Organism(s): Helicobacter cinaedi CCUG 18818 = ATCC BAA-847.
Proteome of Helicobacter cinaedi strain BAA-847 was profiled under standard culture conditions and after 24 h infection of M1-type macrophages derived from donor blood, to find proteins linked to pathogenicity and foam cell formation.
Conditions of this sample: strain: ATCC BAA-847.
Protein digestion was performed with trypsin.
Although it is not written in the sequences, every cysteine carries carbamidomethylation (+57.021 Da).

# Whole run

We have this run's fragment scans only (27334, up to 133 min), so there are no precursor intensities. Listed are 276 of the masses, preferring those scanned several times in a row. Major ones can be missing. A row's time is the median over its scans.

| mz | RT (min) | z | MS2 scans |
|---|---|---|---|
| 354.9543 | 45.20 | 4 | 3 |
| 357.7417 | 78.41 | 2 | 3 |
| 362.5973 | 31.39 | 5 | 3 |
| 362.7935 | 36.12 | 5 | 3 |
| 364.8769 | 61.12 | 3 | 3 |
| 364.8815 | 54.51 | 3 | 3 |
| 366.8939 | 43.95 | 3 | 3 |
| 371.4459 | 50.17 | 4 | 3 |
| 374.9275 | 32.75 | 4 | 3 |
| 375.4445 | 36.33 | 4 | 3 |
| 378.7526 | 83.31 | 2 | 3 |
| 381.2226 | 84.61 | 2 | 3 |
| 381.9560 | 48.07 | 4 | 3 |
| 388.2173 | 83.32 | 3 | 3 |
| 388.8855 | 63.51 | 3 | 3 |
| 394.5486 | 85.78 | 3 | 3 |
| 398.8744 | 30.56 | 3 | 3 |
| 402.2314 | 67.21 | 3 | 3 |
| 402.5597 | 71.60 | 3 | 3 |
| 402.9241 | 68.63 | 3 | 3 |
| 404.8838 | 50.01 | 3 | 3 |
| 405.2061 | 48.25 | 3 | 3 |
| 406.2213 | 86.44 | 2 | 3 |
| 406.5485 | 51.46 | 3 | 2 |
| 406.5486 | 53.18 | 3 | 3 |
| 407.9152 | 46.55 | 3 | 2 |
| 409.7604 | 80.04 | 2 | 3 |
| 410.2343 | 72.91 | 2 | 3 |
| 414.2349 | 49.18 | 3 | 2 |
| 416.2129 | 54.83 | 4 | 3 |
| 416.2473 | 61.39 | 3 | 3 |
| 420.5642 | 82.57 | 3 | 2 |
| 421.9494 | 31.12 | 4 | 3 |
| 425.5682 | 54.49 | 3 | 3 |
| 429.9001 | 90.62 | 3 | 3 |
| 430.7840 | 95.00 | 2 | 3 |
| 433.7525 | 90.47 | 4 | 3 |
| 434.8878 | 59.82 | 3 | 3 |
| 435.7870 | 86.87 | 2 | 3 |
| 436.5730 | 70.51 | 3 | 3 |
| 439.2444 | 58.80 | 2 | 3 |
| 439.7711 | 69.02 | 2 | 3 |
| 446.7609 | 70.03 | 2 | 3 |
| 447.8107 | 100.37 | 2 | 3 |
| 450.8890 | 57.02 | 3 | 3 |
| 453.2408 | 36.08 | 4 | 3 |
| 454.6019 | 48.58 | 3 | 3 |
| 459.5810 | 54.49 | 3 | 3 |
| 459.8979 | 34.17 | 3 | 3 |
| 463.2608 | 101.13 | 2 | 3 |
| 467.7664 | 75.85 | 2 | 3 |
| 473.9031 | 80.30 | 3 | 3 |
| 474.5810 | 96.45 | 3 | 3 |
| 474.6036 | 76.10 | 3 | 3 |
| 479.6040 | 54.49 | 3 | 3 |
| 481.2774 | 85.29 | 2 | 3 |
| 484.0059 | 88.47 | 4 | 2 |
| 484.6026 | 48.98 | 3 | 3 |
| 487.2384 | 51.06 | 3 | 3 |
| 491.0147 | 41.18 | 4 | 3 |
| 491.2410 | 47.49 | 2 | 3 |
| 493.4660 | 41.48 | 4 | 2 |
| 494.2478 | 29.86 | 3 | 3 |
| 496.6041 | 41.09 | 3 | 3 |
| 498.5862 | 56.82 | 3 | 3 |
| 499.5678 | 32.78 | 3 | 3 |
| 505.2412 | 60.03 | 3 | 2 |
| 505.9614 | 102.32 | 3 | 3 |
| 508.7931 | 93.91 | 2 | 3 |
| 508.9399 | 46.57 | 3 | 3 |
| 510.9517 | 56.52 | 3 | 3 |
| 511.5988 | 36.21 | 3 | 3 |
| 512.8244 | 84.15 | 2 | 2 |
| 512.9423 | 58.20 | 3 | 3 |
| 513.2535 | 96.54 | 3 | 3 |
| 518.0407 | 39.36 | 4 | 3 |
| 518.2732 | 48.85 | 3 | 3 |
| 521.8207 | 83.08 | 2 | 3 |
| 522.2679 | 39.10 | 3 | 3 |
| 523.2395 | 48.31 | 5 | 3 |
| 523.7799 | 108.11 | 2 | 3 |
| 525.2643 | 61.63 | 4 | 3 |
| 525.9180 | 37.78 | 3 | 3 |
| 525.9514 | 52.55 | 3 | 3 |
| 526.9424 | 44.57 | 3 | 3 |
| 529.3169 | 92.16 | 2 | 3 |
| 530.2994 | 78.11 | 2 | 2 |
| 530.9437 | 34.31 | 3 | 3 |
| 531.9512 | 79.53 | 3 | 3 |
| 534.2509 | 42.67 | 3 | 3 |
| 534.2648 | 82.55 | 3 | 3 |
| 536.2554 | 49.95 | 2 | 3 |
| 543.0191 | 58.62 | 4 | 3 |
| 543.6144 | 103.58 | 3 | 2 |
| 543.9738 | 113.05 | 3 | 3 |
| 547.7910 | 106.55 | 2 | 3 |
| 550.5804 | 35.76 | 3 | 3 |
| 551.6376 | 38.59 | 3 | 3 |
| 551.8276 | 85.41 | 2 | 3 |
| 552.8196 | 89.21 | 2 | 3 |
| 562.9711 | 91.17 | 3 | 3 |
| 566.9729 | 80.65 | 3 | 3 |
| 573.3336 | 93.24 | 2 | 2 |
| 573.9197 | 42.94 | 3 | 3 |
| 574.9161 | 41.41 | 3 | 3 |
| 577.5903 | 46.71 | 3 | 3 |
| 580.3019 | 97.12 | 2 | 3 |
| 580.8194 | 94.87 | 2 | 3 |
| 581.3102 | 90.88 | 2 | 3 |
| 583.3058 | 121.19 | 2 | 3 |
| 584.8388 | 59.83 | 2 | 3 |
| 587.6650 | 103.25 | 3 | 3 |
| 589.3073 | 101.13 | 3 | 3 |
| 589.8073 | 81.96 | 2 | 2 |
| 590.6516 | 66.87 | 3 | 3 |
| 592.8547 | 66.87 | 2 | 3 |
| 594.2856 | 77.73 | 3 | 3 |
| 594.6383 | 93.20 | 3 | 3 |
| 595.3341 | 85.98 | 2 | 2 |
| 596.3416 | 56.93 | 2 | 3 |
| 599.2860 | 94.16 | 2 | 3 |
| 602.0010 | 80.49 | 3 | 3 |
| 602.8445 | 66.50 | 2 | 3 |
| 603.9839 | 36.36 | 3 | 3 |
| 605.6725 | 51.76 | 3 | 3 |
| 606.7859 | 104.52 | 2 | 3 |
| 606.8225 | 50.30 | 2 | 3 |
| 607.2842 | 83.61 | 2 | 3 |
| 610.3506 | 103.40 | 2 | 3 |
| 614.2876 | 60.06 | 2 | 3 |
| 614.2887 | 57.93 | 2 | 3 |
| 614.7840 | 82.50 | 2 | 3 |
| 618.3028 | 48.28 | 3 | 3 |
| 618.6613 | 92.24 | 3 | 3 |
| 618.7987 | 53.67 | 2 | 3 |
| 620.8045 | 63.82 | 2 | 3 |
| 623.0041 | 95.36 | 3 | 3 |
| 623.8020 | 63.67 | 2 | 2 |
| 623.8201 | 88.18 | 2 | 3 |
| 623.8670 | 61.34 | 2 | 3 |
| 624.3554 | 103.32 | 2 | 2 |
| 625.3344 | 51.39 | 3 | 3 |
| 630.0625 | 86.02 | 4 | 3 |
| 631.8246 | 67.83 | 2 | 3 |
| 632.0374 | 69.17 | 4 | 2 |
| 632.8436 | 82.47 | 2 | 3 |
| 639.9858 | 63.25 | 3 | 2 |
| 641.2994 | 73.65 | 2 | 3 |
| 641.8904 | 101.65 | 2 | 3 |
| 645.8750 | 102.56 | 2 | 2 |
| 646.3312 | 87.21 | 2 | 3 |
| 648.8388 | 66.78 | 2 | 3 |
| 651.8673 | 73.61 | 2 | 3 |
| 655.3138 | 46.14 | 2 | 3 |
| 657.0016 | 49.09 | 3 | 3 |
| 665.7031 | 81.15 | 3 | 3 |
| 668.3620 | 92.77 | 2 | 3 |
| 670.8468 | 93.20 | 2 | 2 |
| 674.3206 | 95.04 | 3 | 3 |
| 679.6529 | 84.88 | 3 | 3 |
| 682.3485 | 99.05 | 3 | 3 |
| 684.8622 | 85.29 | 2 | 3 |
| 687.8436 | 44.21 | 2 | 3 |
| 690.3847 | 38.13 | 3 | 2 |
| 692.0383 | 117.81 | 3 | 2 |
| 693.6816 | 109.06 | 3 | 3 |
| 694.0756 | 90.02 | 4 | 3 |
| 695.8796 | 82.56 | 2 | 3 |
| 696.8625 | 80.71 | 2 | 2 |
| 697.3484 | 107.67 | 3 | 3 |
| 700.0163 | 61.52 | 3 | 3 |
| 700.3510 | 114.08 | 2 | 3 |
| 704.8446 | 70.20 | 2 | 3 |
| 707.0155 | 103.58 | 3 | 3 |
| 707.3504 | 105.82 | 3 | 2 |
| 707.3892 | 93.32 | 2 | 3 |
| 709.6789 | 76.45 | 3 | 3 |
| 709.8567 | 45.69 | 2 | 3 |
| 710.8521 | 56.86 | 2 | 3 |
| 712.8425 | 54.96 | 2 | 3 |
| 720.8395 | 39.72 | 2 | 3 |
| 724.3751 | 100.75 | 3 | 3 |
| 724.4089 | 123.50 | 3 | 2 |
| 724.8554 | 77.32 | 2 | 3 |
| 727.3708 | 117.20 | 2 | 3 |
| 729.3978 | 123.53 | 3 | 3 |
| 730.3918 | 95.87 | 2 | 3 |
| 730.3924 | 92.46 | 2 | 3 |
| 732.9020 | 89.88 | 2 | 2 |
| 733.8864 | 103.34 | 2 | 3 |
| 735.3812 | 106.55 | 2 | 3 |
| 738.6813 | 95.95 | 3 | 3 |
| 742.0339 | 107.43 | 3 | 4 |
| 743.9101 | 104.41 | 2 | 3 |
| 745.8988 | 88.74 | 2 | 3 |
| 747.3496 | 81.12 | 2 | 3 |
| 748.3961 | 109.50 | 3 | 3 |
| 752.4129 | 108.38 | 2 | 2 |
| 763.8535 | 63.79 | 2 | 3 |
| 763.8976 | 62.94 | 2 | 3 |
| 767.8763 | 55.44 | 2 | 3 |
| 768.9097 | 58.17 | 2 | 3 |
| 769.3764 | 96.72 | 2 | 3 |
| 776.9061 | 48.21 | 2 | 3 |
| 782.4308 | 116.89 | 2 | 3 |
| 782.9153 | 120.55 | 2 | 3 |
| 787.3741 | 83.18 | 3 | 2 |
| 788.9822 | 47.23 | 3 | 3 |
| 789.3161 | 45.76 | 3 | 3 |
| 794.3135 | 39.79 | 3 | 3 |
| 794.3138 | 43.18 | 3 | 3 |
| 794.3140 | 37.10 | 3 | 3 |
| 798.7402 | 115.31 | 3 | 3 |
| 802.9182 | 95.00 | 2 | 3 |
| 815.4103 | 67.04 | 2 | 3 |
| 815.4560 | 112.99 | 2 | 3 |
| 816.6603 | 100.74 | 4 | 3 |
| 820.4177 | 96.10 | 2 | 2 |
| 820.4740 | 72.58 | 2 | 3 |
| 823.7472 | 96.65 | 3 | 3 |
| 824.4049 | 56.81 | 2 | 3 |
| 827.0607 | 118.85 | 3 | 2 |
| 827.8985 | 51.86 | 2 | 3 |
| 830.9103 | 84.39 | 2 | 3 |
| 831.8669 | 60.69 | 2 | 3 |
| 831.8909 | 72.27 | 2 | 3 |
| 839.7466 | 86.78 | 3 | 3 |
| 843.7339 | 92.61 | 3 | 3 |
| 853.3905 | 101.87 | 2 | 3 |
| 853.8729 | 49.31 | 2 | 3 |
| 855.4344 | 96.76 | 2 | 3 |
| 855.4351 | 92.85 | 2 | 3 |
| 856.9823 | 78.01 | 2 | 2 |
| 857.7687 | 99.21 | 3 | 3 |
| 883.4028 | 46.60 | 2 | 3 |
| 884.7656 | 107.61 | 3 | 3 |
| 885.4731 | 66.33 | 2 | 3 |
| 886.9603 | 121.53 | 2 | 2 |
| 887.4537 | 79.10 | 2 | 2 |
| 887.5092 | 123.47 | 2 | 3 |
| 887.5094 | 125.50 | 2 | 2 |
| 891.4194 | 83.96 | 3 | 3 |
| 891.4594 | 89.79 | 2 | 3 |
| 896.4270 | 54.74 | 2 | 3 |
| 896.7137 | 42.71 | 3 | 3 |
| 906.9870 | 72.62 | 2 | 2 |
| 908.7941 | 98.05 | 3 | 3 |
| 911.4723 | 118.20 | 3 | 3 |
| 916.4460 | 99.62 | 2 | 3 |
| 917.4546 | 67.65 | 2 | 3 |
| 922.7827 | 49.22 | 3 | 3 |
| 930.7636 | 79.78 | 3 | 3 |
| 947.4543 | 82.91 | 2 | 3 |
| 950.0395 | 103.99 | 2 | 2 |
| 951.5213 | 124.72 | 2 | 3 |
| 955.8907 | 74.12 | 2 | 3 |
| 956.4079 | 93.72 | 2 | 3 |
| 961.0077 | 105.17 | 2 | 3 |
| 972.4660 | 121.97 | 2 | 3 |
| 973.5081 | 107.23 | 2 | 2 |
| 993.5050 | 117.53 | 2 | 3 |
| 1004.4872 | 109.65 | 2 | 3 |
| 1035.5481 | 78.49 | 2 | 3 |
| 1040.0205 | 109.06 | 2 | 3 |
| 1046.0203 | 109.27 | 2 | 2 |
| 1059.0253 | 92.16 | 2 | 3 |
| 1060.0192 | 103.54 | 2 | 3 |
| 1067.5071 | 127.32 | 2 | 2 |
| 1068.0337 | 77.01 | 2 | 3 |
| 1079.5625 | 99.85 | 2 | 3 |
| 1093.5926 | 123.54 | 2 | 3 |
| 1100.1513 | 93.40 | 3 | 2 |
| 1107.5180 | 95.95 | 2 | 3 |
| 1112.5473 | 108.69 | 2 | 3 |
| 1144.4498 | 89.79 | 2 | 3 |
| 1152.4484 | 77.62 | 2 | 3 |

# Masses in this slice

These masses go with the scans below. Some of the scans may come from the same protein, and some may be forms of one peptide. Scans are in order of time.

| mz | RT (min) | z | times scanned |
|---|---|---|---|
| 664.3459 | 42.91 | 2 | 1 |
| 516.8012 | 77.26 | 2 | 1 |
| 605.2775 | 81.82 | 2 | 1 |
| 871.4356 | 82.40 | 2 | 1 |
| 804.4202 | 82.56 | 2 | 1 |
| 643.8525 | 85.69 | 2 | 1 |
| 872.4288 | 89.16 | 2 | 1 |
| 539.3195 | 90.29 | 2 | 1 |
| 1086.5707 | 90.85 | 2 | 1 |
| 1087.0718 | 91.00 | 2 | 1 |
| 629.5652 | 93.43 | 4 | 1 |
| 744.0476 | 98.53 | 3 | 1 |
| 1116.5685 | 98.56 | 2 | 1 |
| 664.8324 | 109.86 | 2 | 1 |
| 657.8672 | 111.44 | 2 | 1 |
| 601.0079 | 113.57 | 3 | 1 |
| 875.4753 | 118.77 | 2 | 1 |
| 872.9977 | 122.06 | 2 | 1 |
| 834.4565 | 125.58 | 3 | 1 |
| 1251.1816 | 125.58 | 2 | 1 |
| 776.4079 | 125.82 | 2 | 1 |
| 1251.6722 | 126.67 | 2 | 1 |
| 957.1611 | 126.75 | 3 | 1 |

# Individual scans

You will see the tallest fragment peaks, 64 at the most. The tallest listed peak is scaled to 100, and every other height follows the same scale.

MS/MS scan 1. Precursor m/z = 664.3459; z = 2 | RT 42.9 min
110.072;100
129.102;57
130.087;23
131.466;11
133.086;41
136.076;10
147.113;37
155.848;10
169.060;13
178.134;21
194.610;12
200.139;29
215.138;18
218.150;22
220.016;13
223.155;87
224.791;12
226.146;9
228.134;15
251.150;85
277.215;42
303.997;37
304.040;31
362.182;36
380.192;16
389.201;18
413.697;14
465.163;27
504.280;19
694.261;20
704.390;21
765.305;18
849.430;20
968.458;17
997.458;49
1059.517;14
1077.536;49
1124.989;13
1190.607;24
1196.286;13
Best hit: HLEVNTTSDIAK
How sure: secure
Could also be: n/a
Peak identities:
- 110.072: Imm-H
- 129.102: y1-H2O
- 130.087: y1-NH3
- 147.113: y1
- 200.139: y2-H2O
- 218.150: y2
- 223.155: a2
- 251.150: b2
- 362.182: b3-H2O
- 380.192: b3
- 389.201: b7-H2O²⁺
- 849.430: y8
- 997.458: b9
- 1077.536: y10

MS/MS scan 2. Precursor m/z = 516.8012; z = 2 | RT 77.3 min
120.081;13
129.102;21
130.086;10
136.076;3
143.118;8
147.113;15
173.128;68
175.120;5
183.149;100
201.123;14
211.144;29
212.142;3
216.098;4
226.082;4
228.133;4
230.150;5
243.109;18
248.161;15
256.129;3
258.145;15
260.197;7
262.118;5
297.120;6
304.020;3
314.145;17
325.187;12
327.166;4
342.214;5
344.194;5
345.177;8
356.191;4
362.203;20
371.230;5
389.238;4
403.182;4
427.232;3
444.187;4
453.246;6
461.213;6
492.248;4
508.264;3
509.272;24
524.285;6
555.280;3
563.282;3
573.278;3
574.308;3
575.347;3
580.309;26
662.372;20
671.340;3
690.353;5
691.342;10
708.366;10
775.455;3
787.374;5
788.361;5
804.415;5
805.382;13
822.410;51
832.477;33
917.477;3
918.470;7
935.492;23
Best hit: SLGISSVELK
How sure: secure
Could also be: n/a
Peak identities:
- 129.102: y1-H2O
- 130.086: y1-NH3
- 147.113: y1
- 173.128: a2
- 201.123: b2
- 230.150: a3
- 258.145: b3
- 260.197: y2
- 345.177: int(GISS)
- 371.230: b4
- 389.238: y3
- 403.182: int(SSVE)
- 662.372: y6
- 775.455: y7
- 832.477: y8

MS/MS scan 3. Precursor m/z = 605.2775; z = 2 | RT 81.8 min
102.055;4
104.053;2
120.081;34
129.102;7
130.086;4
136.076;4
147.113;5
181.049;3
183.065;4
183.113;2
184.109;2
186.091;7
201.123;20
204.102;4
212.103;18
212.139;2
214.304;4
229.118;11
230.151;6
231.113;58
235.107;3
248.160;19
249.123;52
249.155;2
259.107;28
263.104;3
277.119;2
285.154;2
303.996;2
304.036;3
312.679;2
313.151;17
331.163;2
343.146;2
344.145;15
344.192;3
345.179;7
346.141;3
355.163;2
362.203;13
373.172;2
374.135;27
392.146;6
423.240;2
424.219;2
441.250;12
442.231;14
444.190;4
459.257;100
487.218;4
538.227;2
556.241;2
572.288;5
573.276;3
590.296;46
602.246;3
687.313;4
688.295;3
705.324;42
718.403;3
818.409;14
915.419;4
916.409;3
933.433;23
Best hit: EFDLDMPNTK
How sure: secure
Could also be: n/a
Peak identities:
- 102.055: a1
- 104.053: Imm-M
- 120.081: Imm-F
- 129.102: y1-H2O
- 130.086: y1-NH3
- 147.113: y1
- 184.109: int(PN-CO)
- 201.123: int(DL-CO)
- 212.103: int(PN)
- 229.118: int(DL)
- 230.151: y2-H2O
- 235.107: int(FD-CO)
- 248.160: y2
- 249.123: a2
- 259.107: b2-H2O
- 263.104: int(FD)
- 277.119: b2
- 313.151: int(PNT)
- 343.146: int(MPN)
- 344.145: int(DLD)
- 344.192: y3-H2O
- 345.179: y3-NH3
- 362.203: y3
- 374.135: b3-H2O
- 392.146: b3
- 441.250: y4-H2O
- 442.231: y4-NH3
- 444.190: int(MPNT)
- 459.257: y4
- 487.218: b4-H2O
- 572.288: y5-H2O
- 573.276: y5-NH3
- 590.296: y5
- 602.246: b5-H2O
- 687.313: y6-H2O
- 688.295: y6-NH3
- 705.324: y6
- 818.409: y7
- 915.419: y8-H2O
- 916.409: y8-NH3
- 933.433: y8

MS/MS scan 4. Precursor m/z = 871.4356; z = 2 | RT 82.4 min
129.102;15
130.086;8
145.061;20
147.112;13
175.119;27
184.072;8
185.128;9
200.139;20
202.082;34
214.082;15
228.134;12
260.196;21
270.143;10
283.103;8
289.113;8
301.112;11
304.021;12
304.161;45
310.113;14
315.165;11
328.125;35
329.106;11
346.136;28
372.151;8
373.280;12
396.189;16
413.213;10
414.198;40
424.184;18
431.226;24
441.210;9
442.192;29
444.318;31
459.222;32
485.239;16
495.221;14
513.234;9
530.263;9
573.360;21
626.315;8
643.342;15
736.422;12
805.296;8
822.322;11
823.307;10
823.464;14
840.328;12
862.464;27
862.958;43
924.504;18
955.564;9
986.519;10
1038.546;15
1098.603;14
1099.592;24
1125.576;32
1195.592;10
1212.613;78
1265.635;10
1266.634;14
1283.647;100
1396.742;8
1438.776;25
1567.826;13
Best hit: GSSNIASSNTSYEALLK
How sure: secure
Could also be: n/a
Peak identities:
- 129.102: y1-H2O
- 130.086: y1-NH3
- 145.061: b2
- 147.112: y1
- 184.072: int(SN-H2O)
- 185.128: int(IA)
- 200.139: int(NI-CO)
- 202.082: int(SN)
- 214.082: b3-H2O
- 228.134: int(NI)
- 260.196: y2
- 289.113: int(SSN)
- 315.165: int(SNI)
- 328.125: b4-H2O
- 329.106: b4-NH3
- 346.136: b4
- 373.280: y3
- 431.226: a5
- 441.210: b5-H2O
- 442.192: b5-NH3
- 444.318: y4
- 459.222: b5
- 513.234: b6-NH3
- 530.263: b6
- 573.360: y5
- 736.422: y6
- 823.464: y7
- 924.504: y8
- 1038.546: y9
- 1125.576: y10
- 1195.592: y11-NH3
- 1212.613: y11
- 1265.635: y12-H2O
- 1266.634: y12-NH3
- 1283.647: y12
- 1396.742: y13

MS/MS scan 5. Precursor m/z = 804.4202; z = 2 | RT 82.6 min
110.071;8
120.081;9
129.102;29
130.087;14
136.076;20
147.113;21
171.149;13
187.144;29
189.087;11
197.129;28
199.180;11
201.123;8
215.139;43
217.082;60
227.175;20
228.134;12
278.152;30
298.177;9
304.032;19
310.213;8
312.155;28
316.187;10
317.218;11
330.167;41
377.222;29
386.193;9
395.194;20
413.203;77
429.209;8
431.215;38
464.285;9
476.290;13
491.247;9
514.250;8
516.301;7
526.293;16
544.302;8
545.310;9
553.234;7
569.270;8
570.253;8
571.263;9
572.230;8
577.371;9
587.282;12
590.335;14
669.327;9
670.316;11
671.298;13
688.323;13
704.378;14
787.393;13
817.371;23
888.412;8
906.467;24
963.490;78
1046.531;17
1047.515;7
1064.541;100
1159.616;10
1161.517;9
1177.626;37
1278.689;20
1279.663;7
Best hit: TDLTLTGTTNNVVMK
How sure: secure
Could also be: n/a
Peak identities:
- 129.102: y1-H2O
- 130.087: y1-NH3
- 147.113: y1
- 187.144: int(LT-CO)
- 189.087: a2
- 197.129: int(LT-H2O)
- 215.139: int(LT)
- 217.082: b2
- 278.152: y2
- 298.177: int(TLT-H2O)
- 312.155: b3-H2O
- 316.187: int(TLT)
- 330.167: b3
- 377.222: y3
- 413.203: b4-H2O
- 429.209: int(TNNV)
- 431.215: b4
- 476.290: y4
- 516.301: a5
- 526.293: b5-H2O
- 544.302: b5
- 590.335: y5
- 704.378: y6
- 906.467: y8
- 963.490: y9
- 1046.531: y10-H2O
- 1047.515: y10-NH3
- 1064.541: y10
- 1159.616: y11-H2O
- 1177.626: y11
- 1278.689: y12

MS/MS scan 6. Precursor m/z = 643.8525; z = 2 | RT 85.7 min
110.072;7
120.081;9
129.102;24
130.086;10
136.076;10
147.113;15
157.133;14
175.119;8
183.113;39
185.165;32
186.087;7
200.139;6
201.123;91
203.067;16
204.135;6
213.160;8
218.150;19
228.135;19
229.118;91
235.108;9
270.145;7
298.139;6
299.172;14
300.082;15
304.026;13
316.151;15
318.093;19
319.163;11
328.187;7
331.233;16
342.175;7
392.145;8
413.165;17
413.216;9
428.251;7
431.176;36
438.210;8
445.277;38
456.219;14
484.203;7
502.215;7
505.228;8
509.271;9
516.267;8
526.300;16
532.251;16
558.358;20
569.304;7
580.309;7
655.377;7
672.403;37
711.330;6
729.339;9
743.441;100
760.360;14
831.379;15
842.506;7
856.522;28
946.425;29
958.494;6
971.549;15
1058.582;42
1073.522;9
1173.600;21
Best hit: LDSDIANLNLAK
How sure: secure
Could also be: n/a
Peak identities:
- 129.102: y1-H2O
- 130.086: y1-NH3
- 147.113: y1
- 186.087: int(AN)
- 200.139: y2-H2O
- 201.123: a2
- 203.067: int(DS)
- 218.150: y2
- 228.135: int(NL)
- 229.118: b2
- 298.139: b3-H2O
- 299.172: int(IAN)
- 300.082: int(DSD-H2O)
- 316.151: b3
- 318.093: int(DSD)
- 331.233: y3
- 342.175: int(NLN)
- 413.165: b4-H2O
- 413.216: int(ANLN)
- 428.251: y4-NH3
- 431.176: b4
- 445.277: y4
- 558.358: y5
- 655.377: y6-NH3
- 672.403: y6
- 711.330: b7-H2O
- 729.339: b7
- 743.441: y7
- 856.522: y8
- 971.549: y9
- 1058.582: y10
- 1173.600: y11

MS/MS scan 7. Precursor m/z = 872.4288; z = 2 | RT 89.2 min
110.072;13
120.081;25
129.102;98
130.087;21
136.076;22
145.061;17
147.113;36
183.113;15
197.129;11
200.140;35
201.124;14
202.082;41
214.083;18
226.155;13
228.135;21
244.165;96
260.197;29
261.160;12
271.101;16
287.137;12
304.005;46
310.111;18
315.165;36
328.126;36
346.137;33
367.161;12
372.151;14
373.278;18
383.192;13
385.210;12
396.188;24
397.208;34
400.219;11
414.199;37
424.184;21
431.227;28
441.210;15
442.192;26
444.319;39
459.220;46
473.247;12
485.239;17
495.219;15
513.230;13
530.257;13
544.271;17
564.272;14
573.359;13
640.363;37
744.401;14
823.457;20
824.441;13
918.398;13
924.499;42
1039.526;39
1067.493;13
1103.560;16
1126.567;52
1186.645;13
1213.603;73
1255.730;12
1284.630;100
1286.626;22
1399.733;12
Best hit: GSSNIASSN[Deamidated]TSYEALLK isolated at M+1
How sure: probable
Could also be: n/a
Peak identities:
- 129.102: y1-H2O
- 130.087: y1-NH3
- 136.076: Imm-Y
- 145.061: b2
- 147.113: y1
- 200.140: int(NI-CO)
- 202.082: int(SN)
- 214.083: b3-H2O
- 228.135: int(NI)
- 260.197: y2
- 315.165: int(SNI)
- 328.126: b4-H2O
- 346.137: b4
- 373.278: y3
- 431.227: a5
- 441.210: b5-H2O
- 442.192: b5-NH3
- 444.319: y4
- 459.220: b5
- 513.230: b6-NH3
- 530.257: b6
- 573.359: y5
- 823.457: y7
- 924.499: y8
- 1039.526: y9
- 1126.567: y10
- 1213.603: y11
- 1284.630: y12

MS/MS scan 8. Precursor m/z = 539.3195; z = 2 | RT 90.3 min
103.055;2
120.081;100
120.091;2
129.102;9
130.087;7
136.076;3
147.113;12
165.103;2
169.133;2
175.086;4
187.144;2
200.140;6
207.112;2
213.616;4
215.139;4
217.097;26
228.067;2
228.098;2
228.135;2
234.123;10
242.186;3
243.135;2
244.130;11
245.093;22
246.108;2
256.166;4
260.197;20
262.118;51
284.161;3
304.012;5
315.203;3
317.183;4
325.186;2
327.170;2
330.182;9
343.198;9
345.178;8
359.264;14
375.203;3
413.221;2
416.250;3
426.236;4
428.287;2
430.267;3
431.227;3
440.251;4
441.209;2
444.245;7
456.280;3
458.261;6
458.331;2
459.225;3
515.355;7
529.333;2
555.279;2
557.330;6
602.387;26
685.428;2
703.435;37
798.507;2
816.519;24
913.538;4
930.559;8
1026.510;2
Best hit: FNLTSGVVLK
How sure: secure
Could also be: n/a
Peak identities:
- 120.081: Imm-F
- 129.102: y1-H2O
- 130.087: y1-NH3
- 147.113: y1
- 187.144: int(LT-CO)
- 200.140: int(NL-CO)
- 215.139: int(LT)
- 228.098: int(TSG-H2O)
- 228.135: int(NL)
- 234.123: a2
- 242.186: y2-H2O
- 244.130: int(SGV)
- 245.093: b2-NH3
- 246.108: int(TSG)
- 256.166: int(GVV)
- 260.197: y2
- 262.118: b2
- 343.198: int(SGVV)
- 345.178: int(TSGV)
- 359.264: y3
- 375.203: b3
- 458.331: y4
- 459.225: b4-NH3
- 515.355: y5
- 602.387: y6
- 685.428: y7-H2O
- 703.435: y7
- 798.507: y8-H2O
- 816.519: y8
- 913.538: y9-NH3
- 930.559: y9

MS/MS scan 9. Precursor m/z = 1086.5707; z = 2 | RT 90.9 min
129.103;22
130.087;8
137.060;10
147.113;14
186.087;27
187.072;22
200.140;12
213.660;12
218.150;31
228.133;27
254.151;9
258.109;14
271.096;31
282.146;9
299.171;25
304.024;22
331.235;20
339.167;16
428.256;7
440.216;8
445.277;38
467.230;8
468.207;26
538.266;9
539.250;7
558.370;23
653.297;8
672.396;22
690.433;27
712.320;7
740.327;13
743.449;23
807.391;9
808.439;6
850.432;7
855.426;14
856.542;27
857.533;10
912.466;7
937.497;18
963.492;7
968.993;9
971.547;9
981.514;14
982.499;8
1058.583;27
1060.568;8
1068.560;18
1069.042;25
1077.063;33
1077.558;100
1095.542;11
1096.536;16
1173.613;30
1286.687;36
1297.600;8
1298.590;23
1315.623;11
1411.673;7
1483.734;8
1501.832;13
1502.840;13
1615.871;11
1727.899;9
Best hit: QGIGEANSKLDSDIANLNLAK isolated at M+1
How sure: secure
Could also be: n/a
Peak identities:
- 129.103: y1-H2O
- 130.087: y1-NH3
- 147.113: y1
- 186.087: b2
- 187.072: int(GE)
- 200.140: y2-H2O
- 218.150: y2
- 228.133: int(NL)
- 258.109: int(GEA)
- 282.146: b3-NH3
- 299.171: b3
- 331.235: y3
- 339.167: b4-NH3
- 428.256: y4-NH3
- 445.277: y4
- 467.230: b5-H2O
- 468.207: b5-NH3
- 538.266: b6-H2O
- 539.250: b6-NH3
- 558.370: y5
- 653.297: b7-NH3
- 672.396: y6
- 740.327: b8-NH3
- 743.449: y7
- 807.391: b16²⁺
- 808.439: y15²⁺
- 855.426: b17-NH3²⁺
- 968.993: b19-NH3²⁺
- 971.547: y9
- 981.514: b10-NH3
- 1058.583: y10
- 1077.063: prec-H2O²⁺
- 1077.558: prec-NH3²⁺
- 1095.542: b11-H2O
- 1096.536: b11-NH3
- 1173.613: y11
- 1286.687: y12
- 1297.600: b13-H2O
- 1298.590: b13-NH3
- 1315.623: b13
- 1411.673: b14-NH3
- 1501.832: y14
- 1502.840: y14 13C
- 1615.871: y15

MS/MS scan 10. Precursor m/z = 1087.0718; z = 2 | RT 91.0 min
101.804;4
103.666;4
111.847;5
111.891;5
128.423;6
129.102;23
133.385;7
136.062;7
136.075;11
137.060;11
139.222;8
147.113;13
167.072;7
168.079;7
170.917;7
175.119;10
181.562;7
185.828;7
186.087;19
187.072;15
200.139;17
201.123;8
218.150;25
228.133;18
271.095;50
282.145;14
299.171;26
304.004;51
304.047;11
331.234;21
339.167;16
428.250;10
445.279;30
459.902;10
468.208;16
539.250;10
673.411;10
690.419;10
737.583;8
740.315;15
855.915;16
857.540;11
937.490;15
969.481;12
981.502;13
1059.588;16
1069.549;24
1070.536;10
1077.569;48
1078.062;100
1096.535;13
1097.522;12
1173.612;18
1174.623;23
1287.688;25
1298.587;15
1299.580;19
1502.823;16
Best hit: QGIGEANSKLDSDIANLNLAK isolated at M+2
How sure: probable
Could also be: n/a
Peak identities:
- 129.102: y1-H2O
- 147.113: y1
- 168.079: b2-H2O
- 186.087: b2
- 200.139: y2-H2O
- 201.123: y2-NH3
- 218.150: y2
- 228.133: int(GIG)
- 282.145: b3-NH3
- 299.171: b3
- 331.234: y3
- 339.167: b4-NH3
- 428.250: y4-NH3
- 445.279: y4
- 468.208: b5-NH3
- 539.250: b6-NH3
- 740.315: b8-NH3
- 981.502: b10-NH3
- 1077.569: prec-NH3²⁺
- 1078.062: prec-NH3²⁺ 13C
- 1096.535: b11-NH3
- 1173.612: y11
- 1174.623: y11 13C
- 1298.587: b13-NH3
- 1299.580: b13-NH3 13C

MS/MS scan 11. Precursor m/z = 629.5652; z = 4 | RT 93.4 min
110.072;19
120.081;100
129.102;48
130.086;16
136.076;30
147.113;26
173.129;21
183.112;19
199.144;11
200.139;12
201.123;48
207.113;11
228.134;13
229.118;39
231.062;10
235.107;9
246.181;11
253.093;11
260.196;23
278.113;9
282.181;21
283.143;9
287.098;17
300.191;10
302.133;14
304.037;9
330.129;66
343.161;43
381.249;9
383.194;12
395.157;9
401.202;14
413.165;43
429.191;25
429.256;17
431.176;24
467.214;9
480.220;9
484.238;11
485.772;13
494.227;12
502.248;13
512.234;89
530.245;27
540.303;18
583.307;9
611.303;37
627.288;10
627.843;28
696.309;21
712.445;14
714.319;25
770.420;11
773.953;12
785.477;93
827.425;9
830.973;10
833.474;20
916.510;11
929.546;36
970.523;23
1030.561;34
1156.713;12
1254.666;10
Best hit: LNHDFSFN[Deamidated]GNIGNIHSSGQTLLK isolated at M+1
How sure: uncertain
Could also be: LNHDFSFNGN[Deamidated]IGNIHSSGQTLLK isolated at M+1, outside chance
Peak identities for the first candidate:
- 110.072: Imm-H
- 120.081: Imm-F
- 129.102: y1-H2O
- 130.086: y1-NH3
- 147.113: y1
- 200.139: a2
- 228.134: b2
- 260.196: y2
- 287.098: int(N[Deamidated]GN)
- 480.220: b4
- 485.772: y9²⁺
- 627.288: b5
- 627.843: y12²⁺
- 696.309: b6-H2O
- 714.319: b6
- 827.425: y16²⁺
- 833.474: y8
- 970.523: y9
- 1254.666: y12

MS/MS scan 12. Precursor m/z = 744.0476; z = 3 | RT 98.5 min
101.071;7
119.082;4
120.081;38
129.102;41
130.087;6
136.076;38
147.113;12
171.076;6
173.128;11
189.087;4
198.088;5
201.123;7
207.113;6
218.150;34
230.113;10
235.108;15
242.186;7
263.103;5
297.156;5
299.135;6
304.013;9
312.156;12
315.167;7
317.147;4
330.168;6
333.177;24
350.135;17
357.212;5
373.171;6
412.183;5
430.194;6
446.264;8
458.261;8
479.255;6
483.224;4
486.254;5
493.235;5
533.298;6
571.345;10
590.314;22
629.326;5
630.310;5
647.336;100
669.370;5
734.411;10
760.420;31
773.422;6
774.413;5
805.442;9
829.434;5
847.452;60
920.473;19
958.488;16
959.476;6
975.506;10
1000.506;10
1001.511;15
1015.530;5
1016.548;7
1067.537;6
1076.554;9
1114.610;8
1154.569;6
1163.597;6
Best hit: LKDTLYADFSTQSLGGSIDAK
How sure: secure
Could also be: n/a
Peak identities:
- 101.071: Imm-Q
- 120.081: Imm-F
- 129.102: y1-H2O
- 130.087: y1-NH3
- 136.076: Imm-Y
- 147.113: y1
- 171.076: int(ST-H2O)
- 189.087: int(ST)
- 201.123: y2-NH3
- 207.113: int(YA-CO)
- 218.150: y2
- 230.113: int(TQ)
- 235.108: int(YA)
- 242.186: b2
- 263.103: int(DF)
- 299.135: int(STQ-H2O)
- 312.156: int(DTL-H2O)
- 315.167: y3-H2O
- 317.147: int(STQ)
- 330.168: int(DTL)
- 333.177: y3
- 350.135: int(YAD)
- 357.212: b3
- 373.171: int(GSID)
- 446.264: y4
- 458.261: b4
- 479.255: y10-H2O²⁺
- 533.298: y5
- 571.345: b5
- 590.314: y6
- 629.326: y7-H2O
- 630.310: y7-NH3
- 647.336: y7
- 734.411: b6
- 760.420: y8
- 805.442: b7
- 829.434: y9-H2O
- 847.452: y9
- 920.473: b8
- 958.488: y10-NH3
- 975.506: y10
- 1067.537: b9
- 1076.554: y11
- 1154.569: b10
- 1163.597: y12

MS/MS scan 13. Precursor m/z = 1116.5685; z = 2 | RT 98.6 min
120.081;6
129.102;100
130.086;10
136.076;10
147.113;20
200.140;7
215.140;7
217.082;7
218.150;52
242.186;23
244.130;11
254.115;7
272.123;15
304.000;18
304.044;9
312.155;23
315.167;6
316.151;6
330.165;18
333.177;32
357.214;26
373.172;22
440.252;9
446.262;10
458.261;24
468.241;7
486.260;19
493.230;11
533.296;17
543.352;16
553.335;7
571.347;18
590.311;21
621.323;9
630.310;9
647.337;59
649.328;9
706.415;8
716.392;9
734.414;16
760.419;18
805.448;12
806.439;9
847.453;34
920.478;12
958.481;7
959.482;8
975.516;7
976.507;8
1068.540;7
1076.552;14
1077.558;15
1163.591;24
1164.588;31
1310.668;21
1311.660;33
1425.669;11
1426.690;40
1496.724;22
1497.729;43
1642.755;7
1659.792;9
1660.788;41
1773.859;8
Best hit: LKDTLYADFSTQSLGGSIDAK isolated at M+2
How sure: secure
Could also be: n/a
Peak identities:
- 120.081: Imm-F
- 129.102: y1-H2O
- 130.086: y1-NH3
- 136.076: Imm-Y
- 147.113: y1
- 200.140: y2-H2O
- 215.140: int(TL)
- 217.082: int(DT)
- 218.150: y2
- 242.186: b2
- 244.130: int(KD)
- 312.155: int(DTL-H2O)
- 315.167: y3-H2O
- 316.151: y3-NH3
- 330.165: int(DTL)
- 333.177: y3
- 357.214: b3
- 373.172: int(GSID)
- 440.252: b4-H2O
- 446.262: y4
- 458.261: b4
- 493.230: int(DTLY)
- 533.296: y5
- 543.352: a5
- 553.335: b5-H2O
- 571.347: b5
- 590.311: y6
- 630.310: y7-NH3
- 647.337: y7
- 706.415: a6
- 716.392: b6-H2O
- 734.414: b6
- 760.419: y8
- 805.448: b7
- 847.453: y9
- 920.478: b8
- 958.481: y10-NH3
- 959.482: y10-NH3 13C
- 975.516: y10
- 1076.552: y11
- 1077.558: y11 13C
- 1163.591: y12
- 1164.588: y12 13C
- 1310.668: y13
- 1311.660: y13 13C
- 1425.669: y14
- 1496.724: y15
- 1497.729: y15 13C
- 1642.755: y16-NH3
- 1659.792: y16
- 1660.788: y16 13C

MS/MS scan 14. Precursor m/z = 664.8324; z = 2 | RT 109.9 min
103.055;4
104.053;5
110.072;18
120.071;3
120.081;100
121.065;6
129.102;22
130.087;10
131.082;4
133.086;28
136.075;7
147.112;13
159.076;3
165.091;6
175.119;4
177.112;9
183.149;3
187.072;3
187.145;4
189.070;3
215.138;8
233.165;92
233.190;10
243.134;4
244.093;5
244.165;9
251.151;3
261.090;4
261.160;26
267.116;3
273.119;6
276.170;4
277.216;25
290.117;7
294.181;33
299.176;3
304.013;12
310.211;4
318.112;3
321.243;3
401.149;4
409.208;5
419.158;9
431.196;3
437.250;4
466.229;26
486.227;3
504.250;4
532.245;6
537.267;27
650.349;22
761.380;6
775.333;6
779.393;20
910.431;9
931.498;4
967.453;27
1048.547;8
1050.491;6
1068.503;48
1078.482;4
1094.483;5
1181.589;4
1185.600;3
Best hit: FLTGMELAGDFK
How sure: secure
Could also be: n/a
Peak identities:
- 104.053: Imm-M
- 120.081: Imm-F
- 129.102: y1-H2O
- 130.087: y1-NH3
- 131.082: int(TG-CO)
- 147.112: y1
- 159.076: int(TG)
- 187.145: int(LT-CO)
- 189.070: int(GM)
- 215.138: int(LT)
- 233.165: a2
- 243.134: int(EL)
- 244.093: int(AGD)
- 261.090: int(ME)
- 261.160: b2
- 276.170: y2-H2O
- 290.117: int(TGM)
- 294.181: y2
- 318.112: int(GME)
- 409.208: y3
- 419.158: int(TGME)
- 431.196: int(GMEL)
- 466.229: y4
- 537.267: y5
- 650.349: y6
- 761.380: y7-H2O
- 779.393: y7
- 910.431: y8
- 967.453: y9
- 1050.491: y10-H2O
- 1068.503: y10
- 1181.589: y11

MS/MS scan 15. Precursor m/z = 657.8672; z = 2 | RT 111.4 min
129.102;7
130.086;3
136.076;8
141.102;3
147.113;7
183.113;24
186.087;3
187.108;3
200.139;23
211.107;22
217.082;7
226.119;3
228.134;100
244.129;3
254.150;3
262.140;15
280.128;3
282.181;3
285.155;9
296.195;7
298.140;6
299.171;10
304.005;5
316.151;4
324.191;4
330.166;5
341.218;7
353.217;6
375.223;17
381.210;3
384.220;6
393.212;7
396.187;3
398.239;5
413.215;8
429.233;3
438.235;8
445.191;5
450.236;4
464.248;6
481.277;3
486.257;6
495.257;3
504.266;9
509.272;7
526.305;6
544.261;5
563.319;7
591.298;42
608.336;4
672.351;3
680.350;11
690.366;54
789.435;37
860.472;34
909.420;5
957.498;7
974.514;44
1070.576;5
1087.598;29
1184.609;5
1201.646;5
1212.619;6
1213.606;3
Best hit: LNLNAVVSELDK
How sure: secure
Could also be: n/a
Peak identities:
- 129.102: y1-H2O
- 130.086: y1-NH3
- 147.113: y1
- 186.087: int(NA)
- 187.108: int(VS)
- 200.139: a2
- 211.107: b2-NH3
- 217.082: int(SE)
- 228.134: b2
- 244.129: y2-H2O
- 262.140: y2
- 285.155: int(NAV)
- 298.140: int(VSE-H2O)
- 299.171: int(LNA)
- 316.151: int(VSE)
- 324.191: b3-NH3
- 330.166: int(SEL)
- 341.218: b3
- 375.223: y3
- 398.239: int(LNAV)
- 413.215: int(NLNA)
- 429.233: int(VSEL)
- 438.235: b4-NH3
- 445.191: int(SELD)
- 486.257: y4-H2O
- 504.266: y4
- 509.272: b5-NH3
- 591.298: y5
- 608.336: b6-NH3
- 672.351: y6-H2O
- 690.366: y6
- 789.435: y7
- 860.472: y8
- 974.514: y9
- 1070.576: y10-NH3
- 1087.598: y10
- 1184.609: y11-NH3
- 1201.646: y11

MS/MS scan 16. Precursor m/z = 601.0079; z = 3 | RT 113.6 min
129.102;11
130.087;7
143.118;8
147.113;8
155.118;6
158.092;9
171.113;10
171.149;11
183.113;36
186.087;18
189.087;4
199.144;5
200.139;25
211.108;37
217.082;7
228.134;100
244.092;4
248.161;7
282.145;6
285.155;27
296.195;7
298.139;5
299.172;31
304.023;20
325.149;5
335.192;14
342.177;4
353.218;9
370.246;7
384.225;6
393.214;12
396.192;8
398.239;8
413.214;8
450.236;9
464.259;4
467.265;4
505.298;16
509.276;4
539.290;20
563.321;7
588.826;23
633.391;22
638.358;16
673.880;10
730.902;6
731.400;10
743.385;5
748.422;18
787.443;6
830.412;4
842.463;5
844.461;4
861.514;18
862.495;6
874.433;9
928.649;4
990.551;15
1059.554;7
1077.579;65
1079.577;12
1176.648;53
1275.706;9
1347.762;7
Against scan 15, this peptide measures about 486.28 Da heavier. The peaks in common include scan 15's b2 and y1. Moved by the same mass: that scan's y2 to 748.422 (y7 here), y4 to 990.551 (y9 here), y5 to 1077.579 (y10 here), y6 to 1176.648 (y11 here), y7 to 1275.706 (y12 here).
Best hit: LNLNAVVSELDKGISTK
How sure: secure
Could also be: n/a
Peak identities:
- 129.102: y1-H2O
- 130.087: y1-NH3
- 143.118: int(AV-CO)
- 147.113: y1
- 158.092: int(NA-CO)
- 171.113: int(AV)
- 171.149: int(VV-CO)
- 186.087: int(NA)
- 189.087: int(ST)
- 199.144: int(VV)
- 200.139: a2
- 211.108: b2-NH3
- 217.082: int(SE)
- 228.134: b2
- 248.161: y2
- 285.155: int(NAV)
- 299.172: int(LNA)
- 335.192: y3
- 342.177: int(NLN)
- 384.225: int(NAVV)
- 398.239: int(LNAV)
- 413.214: int(NLNA)
- 505.298: y5
- 509.276: b5-NH3
- 539.290: y10²⁺
- 588.826: y11²⁺
- 633.391: y6
- 638.358: y12²⁺
- 673.880: y13²⁺
- 730.902: y14²⁺
- 731.400: y7-NH3
- 748.422: y7
- 787.443: y15²⁺
- 844.461: y16²⁺
- 990.551: y9
- 1077.579: y10
- 1176.648: y11
- 1275.706: y12

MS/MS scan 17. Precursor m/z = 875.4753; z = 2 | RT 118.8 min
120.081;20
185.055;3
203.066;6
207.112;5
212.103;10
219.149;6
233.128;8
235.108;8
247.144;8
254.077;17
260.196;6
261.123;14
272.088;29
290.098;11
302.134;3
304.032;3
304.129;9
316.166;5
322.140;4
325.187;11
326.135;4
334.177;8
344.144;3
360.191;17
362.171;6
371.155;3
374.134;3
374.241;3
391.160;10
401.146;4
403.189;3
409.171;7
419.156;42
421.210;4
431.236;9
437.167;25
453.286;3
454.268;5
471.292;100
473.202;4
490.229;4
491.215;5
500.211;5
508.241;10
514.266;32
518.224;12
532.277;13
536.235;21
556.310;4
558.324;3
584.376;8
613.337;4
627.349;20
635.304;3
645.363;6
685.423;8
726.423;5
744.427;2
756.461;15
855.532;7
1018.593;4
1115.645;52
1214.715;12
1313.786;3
Best hit: DSSFVVPYVATIPNLK
How sure: secure
Could also be: n/a
Peak identities:
- 120.081: Imm-F
- 185.055: b2-H2O
- 203.066: b2
- 207.112: int(SF-CO)
- 212.103: int(PN)
- 219.149: int(FV-CO)
- 233.128: int(PY-CO)
- 235.108: int(SF)
- 247.144: int(FV)
- 260.196: y2
- 261.123: int(PY)
- 272.088: b3-H2O
- 290.098: b3
- 304.129: int(SSF-H2O)
- 316.166: int(SFV-H2O)
- 322.140: int(SSF)
- 325.187: int(IPN)
- 334.177: int(SFV)
- 360.191: int(VPY)
- 374.241: y3
- 409.171: a4
- 419.156: b4-H2O
- 421.210: int(SSFV)
- 437.167: b4
- 454.268: y4-NH3
- 471.292: y4
- 508.241: a5
- 518.224: b5-H2O
- 532.277: int(PYVAT)
- 536.235: b5
- 558.324: y10²⁺
- 584.376: y5
- 635.304: b6
- 645.363: int(PYVATI)
- 685.423: y6
- 756.461: y7
- 855.532: y8
- 1018.593: y9
- 1115.645: y10
- 1214.715: y11
- 1313.786: y12

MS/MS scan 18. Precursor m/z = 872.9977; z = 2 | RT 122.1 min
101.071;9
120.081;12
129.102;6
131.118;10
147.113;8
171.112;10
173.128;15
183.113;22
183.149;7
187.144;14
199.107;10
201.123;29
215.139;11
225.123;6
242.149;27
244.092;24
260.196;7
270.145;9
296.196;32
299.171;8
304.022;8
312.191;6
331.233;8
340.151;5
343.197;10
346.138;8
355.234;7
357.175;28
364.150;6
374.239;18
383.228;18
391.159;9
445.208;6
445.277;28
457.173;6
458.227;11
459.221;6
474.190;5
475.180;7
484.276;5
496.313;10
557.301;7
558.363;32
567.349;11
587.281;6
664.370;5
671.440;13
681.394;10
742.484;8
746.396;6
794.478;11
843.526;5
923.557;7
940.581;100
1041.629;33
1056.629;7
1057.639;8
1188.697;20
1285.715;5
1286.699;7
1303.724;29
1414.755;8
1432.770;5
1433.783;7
Best hit: VTLQDFTPTAILANIK
How sure: secure
Could also be: n/a
Peak identities:
- 101.071: Imm-Q
- 120.081: Imm-F
- 129.102: y1-H2O
- 147.113: y1
- 171.112: int(TP-CO)
- 173.128: a2
- 183.113: b2-H2O
- 187.144: int(TL-CO)
- 199.107: int(TP)
- 201.123: b2
- 215.139: int(TL)
- 242.149: int(LQ)
- 244.092: int(QD)
- 260.196: y2
- 270.145: int(PTA)
- 296.196: b3-H2O
- 299.171: int(LAN)
- 343.197: int(TLQ)
- 346.138: int(DFT-H2O)
- 357.175: int(LQD)
- 364.150: int(DFT)
- 374.239: y3
- 383.228: int(PTAI)
- 391.159: int(QDF)
- 445.277: y4
- 458.227: int(TLQD)
- 496.313: int(PTAIL)
- 558.363: y5
- 567.349: int(PTAILA)
- 671.440: y6
- 742.484: y7
- 843.526: y8
- 923.557: y9-NH3
- 940.581: y9
- 1041.629: y10
- 1188.697: y11
- 1285.715: y12-H2O
- 1286.699: y12-NH3
- 1303.724: y12
- 1414.755: y13-NH3

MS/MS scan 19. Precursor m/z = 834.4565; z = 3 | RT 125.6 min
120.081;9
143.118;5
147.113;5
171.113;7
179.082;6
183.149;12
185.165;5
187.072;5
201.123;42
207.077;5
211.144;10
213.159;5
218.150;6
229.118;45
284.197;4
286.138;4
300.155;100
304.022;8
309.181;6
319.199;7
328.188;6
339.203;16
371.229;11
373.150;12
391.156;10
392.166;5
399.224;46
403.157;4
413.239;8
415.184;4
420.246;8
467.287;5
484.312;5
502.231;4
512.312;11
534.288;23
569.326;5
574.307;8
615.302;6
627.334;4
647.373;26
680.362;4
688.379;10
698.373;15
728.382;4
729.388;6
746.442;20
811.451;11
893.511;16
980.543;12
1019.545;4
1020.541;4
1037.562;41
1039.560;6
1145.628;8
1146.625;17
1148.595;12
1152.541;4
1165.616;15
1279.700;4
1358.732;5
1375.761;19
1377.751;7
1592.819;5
Best hit: DIAVLGELVDTPLQGSFVINTTAK
How sure: secure
Could also be: n/a
Peak identities:
- 120.081: Imm-F
- 143.118: int(AV-CO)
- 147.113: y1
- 171.113: int(AV)
- 183.149: int(PL-CO)
- 185.165: int(VL-CO)
- 187.072: int(GE)
- 201.123: a2
- 211.144: int(PL)
- 213.159: int(VL)
- 218.150: y2
- 229.118: b2
- 284.197: int(IAV)
- 300.155: b3
- 319.199: y3
- 328.188: int(LVD)
- 339.203: int(PLQ)
- 371.229: a4
- 399.224: b4
- 413.239: int(LGEL)
- 420.246: y4
- 484.312: a5
- 512.312: b5
- 534.288: y5
- 569.326: b6
- 574.307: y11-H2O²⁺
- 647.373: y6
- 680.362: b7-H2O
- 688.379: y13²⁺
- 698.373: b7
- 746.442: y7
- 811.451: b8
- 893.511: y8
- 980.543: y9
- 1019.545: y10-H2O
- 1020.541: y10-NH3
- 1037.562: y10
- 1148.595: y11-NH3
- 1165.616: y11
- 1358.732: y13-NH3
- 1375.761: y13

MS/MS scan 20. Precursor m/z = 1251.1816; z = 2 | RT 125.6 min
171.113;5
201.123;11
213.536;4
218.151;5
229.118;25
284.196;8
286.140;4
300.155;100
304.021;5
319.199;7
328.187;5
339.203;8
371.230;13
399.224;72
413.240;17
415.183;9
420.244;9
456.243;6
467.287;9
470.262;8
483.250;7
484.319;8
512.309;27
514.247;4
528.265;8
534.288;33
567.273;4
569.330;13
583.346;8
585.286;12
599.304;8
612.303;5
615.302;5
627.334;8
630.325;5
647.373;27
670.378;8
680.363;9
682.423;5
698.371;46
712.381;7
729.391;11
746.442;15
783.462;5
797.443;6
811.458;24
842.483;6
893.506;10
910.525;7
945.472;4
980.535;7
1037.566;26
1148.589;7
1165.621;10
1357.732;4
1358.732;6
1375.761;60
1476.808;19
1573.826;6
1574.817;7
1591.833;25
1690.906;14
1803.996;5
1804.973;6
Same neutral mass as scan 19, at another charge and at about the same time. Shared peaks include that scan's y5, y6, y7, y8, y9, y10, y11 and y13.
Best hit: DIAVLGELVDTPLQGSFVINTTAK
How sure: secure
Could also be: n/a
Peak identities:
- 171.113: int(AV)
- 201.123: a2
- 218.151: y2
- 229.118: b2
- 284.196: int(IAV)
- 300.155: b3
- 319.199: y3
- 328.187: int(LVD)
- 339.203: int(PLQ)
- 371.230: a4
- 399.224: b4
- 413.240: int(LGEL)
- 420.244: y4
- 512.309: b5
- 534.288: y5
- 569.330: b6
- 630.325: int(PLQGSF)
- 647.373: y6
- 670.378: a7
- 680.363: b7-H2O
- 698.371: b7
- 746.442: y7
- 783.462: a8
- 811.458: b8
- 893.506: y8
- 910.525: b9
- 980.535: y9
- 1037.566: y10
- 1148.589: y11-NH3
- 1165.621: y11
- 1358.732: y13-NH3
- 1375.761: y13
- 1476.808: y14
- 1573.826: y15-H2O
- 1574.817: y15-NH3
- 1591.833: y15
- 1690.906: y16
- 1803.996: y17

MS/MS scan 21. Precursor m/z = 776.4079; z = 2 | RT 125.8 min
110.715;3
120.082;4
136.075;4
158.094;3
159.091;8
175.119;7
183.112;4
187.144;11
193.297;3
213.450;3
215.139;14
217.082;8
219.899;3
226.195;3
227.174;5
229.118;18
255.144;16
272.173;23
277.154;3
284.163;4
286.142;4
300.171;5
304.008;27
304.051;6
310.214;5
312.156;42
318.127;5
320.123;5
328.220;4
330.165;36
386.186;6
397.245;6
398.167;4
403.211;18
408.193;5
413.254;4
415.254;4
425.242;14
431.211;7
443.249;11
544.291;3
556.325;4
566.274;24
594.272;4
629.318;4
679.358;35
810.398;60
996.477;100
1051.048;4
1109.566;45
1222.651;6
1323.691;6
Best hit: LDTLLWMIYMPR
How sure: secure
Could also be: n/a
Peak identities:
- 136.075: Imm-Y
- 158.094: y1-NH3
- 159.091: Imm-W
- 175.119: y1
- 187.144: int(TL-CO)
- 215.139: int(TL)
- 217.082: int(DT)
- 227.174: int(LL)
- 229.118: b2
- 255.144: y2-NH3
- 272.173: y2
- 277.154: int(IY)
- 300.171: int(LW)
- 310.214: int(TLL-H2O)
- 312.156: b3-H2O
- 318.127: int(WM)
- 328.220: int(TLL)
- 330.165: b3
- 386.186: y3-NH3
- 403.211: y3
- 408.193: int(MIY)
- 413.254: int(LLW)
- 415.254: a4
- 425.242: b4-H2O
- 431.211: int(LWM)
- 443.249: b4
- 544.291: int(LLWM)
- 566.274: y4
- 594.272: int(WMIY)
- 679.358: y5
- 810.398: y6
- 996.477: y7
- 1109.566: y8
- 1222.651: y9
- 1323.691: y10

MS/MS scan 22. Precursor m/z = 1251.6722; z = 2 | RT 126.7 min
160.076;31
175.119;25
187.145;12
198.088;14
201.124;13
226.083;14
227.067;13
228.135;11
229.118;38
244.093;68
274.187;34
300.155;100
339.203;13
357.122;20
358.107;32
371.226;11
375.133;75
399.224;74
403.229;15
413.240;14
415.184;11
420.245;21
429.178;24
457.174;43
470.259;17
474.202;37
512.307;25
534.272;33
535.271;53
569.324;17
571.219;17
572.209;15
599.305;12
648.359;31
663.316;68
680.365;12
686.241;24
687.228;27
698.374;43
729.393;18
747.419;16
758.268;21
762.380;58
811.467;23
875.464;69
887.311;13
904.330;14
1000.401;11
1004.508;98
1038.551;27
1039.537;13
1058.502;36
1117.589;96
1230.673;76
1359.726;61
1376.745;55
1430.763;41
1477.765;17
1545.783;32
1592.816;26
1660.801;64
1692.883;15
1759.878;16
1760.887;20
Compared with scan 20, this peptide measures about 0.98 Da heavier. Recurring here: scan 20's b2, b3, b4, b5, b6, b7, b8 and y4. Shifted by that mass: scan 20's y5 to 535.271, y6 to 648.359, y7 to 747.419, y10 to 1038.551, y13 to 1376.745.
Best hit: DIAVLGELVDTPLQGSFVIN[Deamidated]TTAK
How sure: secure
Could also be: n/a
Peak identities:
- 201.124: a2
- 229.118: b2
- 300.155: b3
- 339.203: int(PLQ)
- 371.226: a4
- 399.224: b4
- 413.240: int(LGEL)
- 420.245: y4
- 512.307: b5
- 535.271: y5
- 569.324: b6
- 648.359: y6
- 680.365: b7-H2O
- 698.374: b7
- 747.419: y7
- 811.467: b8
- 1038.551: y10
- 1359.726: y13-NH3
- 1376.745: y13
- 1592.816: y15

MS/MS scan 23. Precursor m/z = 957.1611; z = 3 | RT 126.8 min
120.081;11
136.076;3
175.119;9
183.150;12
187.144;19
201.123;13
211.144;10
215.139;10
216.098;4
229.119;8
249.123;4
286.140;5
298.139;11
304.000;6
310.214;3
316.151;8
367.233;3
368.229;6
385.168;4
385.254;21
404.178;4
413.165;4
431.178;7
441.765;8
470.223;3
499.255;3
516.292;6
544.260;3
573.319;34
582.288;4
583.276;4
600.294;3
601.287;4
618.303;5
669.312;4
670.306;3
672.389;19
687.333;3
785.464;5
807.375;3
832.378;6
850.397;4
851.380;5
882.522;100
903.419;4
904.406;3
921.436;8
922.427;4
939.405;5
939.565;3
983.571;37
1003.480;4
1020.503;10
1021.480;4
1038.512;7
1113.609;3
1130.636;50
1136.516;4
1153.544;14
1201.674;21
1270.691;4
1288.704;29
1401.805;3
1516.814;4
Best hit: TLSTNTSYAVDLSDLSAFTPLVGMPIR
How sure: secure
Could also be: n/a
Peak identities:
- 120.081: Imm-F
- 136.076: Imm-Y
- 175.119: y1
- 183.150: int(PL-CO)
- 187.144: a2
- 201.123: int(LS)
- 211.144: int(PL)
- 215.139: b2
- 216.098: int(TN)
- 229.119: int(DL)
- 249.123: int(FT)
- 286.140: int(AVD)
- 298.139: int(DLS-H2O)
- 310.214: int(PLV)
- 316.151: int(DLS)
- 367.233: int(PLVG)
- 368.229: y3-NH3
- 385.254: y3
- 404.178: int(STNT)
- 431.178: int(DLSD)
- 441.765: y8²⁺
- 499.255: b5-H2O
- 516.292: y4
- 573.319: y5
- 600.294: b6-H2O
- 601.287: b6-NH3
- 618.303: b6
- 672.389: y6
- 687.333: b7-H2O
- 785.464: y7
- 850.397: b8-H2O
- 851.380: b8-NH3
- 882.522: y8
- 921.436: b9-H2O
- 922.427: b9-NH3
- 983.571: y9
- 1020.503: b10-H2O
- 1021.480: b10-NH3
- 1038.512: b10
- 1113.609: y10-NH3
- 1130.636: y10
- 1136.516: b11-NH3
- 1153.544: b11
- 1201.674: y11
- 1270.691: y12-H2O
- 1288.704: y12
- 1401.805: y13
- 1516.814: y14

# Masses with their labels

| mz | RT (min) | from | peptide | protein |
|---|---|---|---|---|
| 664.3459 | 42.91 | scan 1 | HLEVNTTSDIAK | Outer membrane protein (A0AAI8QF96) |
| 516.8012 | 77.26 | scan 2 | SLGISSVELK | Outer membrane protein (A0AAI8QF96) |
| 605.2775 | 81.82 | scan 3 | EFDLDMPNTK | Outer membrane protein (A0AAI8QF96) |
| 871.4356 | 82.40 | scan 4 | GSSNIASSNTSYEALLK | Outer membrane protein (A0AAI8QF96) |
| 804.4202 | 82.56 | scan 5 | TDLTLTGTTNNVVMK | Outer membrane protein (A0AAI8QF96) |
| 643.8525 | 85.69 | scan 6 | LDSDIANLNLAK | Outer membrane protein (A0AAI8QF96) |
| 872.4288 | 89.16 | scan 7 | GSSNIASSN[Deamidated]TSYEALLK isolated at M+1 | Outer membrane protein (A0AAI8QF96) |
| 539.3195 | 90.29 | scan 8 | FNLTSGVVLK | Outer membrane protein (A0AAI8QF96) |
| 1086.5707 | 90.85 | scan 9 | QGIGEANSKLDSDIANLNLAK isolated at M+1 | Outer membrane protein (A0AAI8QF96) |
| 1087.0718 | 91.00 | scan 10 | QGIGEANSKLDSDIANLNLAK isolated at M+2 | Outer membrane protein (A0AAI8QF96) |
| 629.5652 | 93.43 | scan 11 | LNHDFSFN[Deamidated]GNIGNIHSSGQTLLK isolated at M+1 (uncertain) | Outer membrane protein (A0AAI8QF96) |
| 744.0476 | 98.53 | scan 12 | LKDTLYADFSTQSLGGSIDAK | Outer membrane protein (A0AAI8QF96) |
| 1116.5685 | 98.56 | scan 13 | LKDTLYADFSTQSLGGSIDAK isolated at M+2 | Outer membrane protein (A0AAI8QF96) |
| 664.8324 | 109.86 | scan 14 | FLTGMELAGDFK | Outer membrane protein (A0AAI8QF96) |
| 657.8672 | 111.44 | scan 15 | LNLNAVVSELDK | Outer membrane protein (A0AAI8QF96) |
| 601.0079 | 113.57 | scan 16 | LNLNAVVSELDKGISTK | Outer membrane protein (A0AAI8QF96) |
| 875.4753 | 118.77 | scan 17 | DSSFVVPYVATIPNLK | Outer membrane protein (A0AAI8QF96) |
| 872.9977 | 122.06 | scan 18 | VTLQDFTPTAILANIK | Outer membrane protein (A0AAI8QF96) |
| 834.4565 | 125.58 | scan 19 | DIAVLGELVDTPLQGSFVINTTAK | Outer membrane protein (A0AAI8QF96) |
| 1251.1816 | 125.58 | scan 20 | DIAVLGELVDTPLQGSFVINTTAK | Outer membrane protein (A0AAI8QF96) |
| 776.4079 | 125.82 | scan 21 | LDTLLWMIYMPR | Outer membrane protein (A0AAI8QF96) |
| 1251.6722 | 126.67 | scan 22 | DIAVLGELVDTPLQGSFVIN[Deamidated]TTAK | Outer membrane protein (A0AAI8QF96) |
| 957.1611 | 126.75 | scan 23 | TLSTNTSYAVDLSDLSAFTPLVGMPIR | Outer membrane protein (A0AAI8QF96) |

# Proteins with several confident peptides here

- Scans 1, 2, 3, 4, 5, 6, 7, 8, 9, 10, 11, 12, 13, 14, 15, 16, 17, 18, 19, 20, 21, 22 and 23: 18 peptides of Outer membrane protein (HCBAA847_0116, A0AAI8QF96). These scans cover residues 54-63, 95-118, 123-134, 141-156, 235-284, 304-320, 336-347, 353-384, 386-426, 433-448, 452-463 and 470-490 of its 681 residues.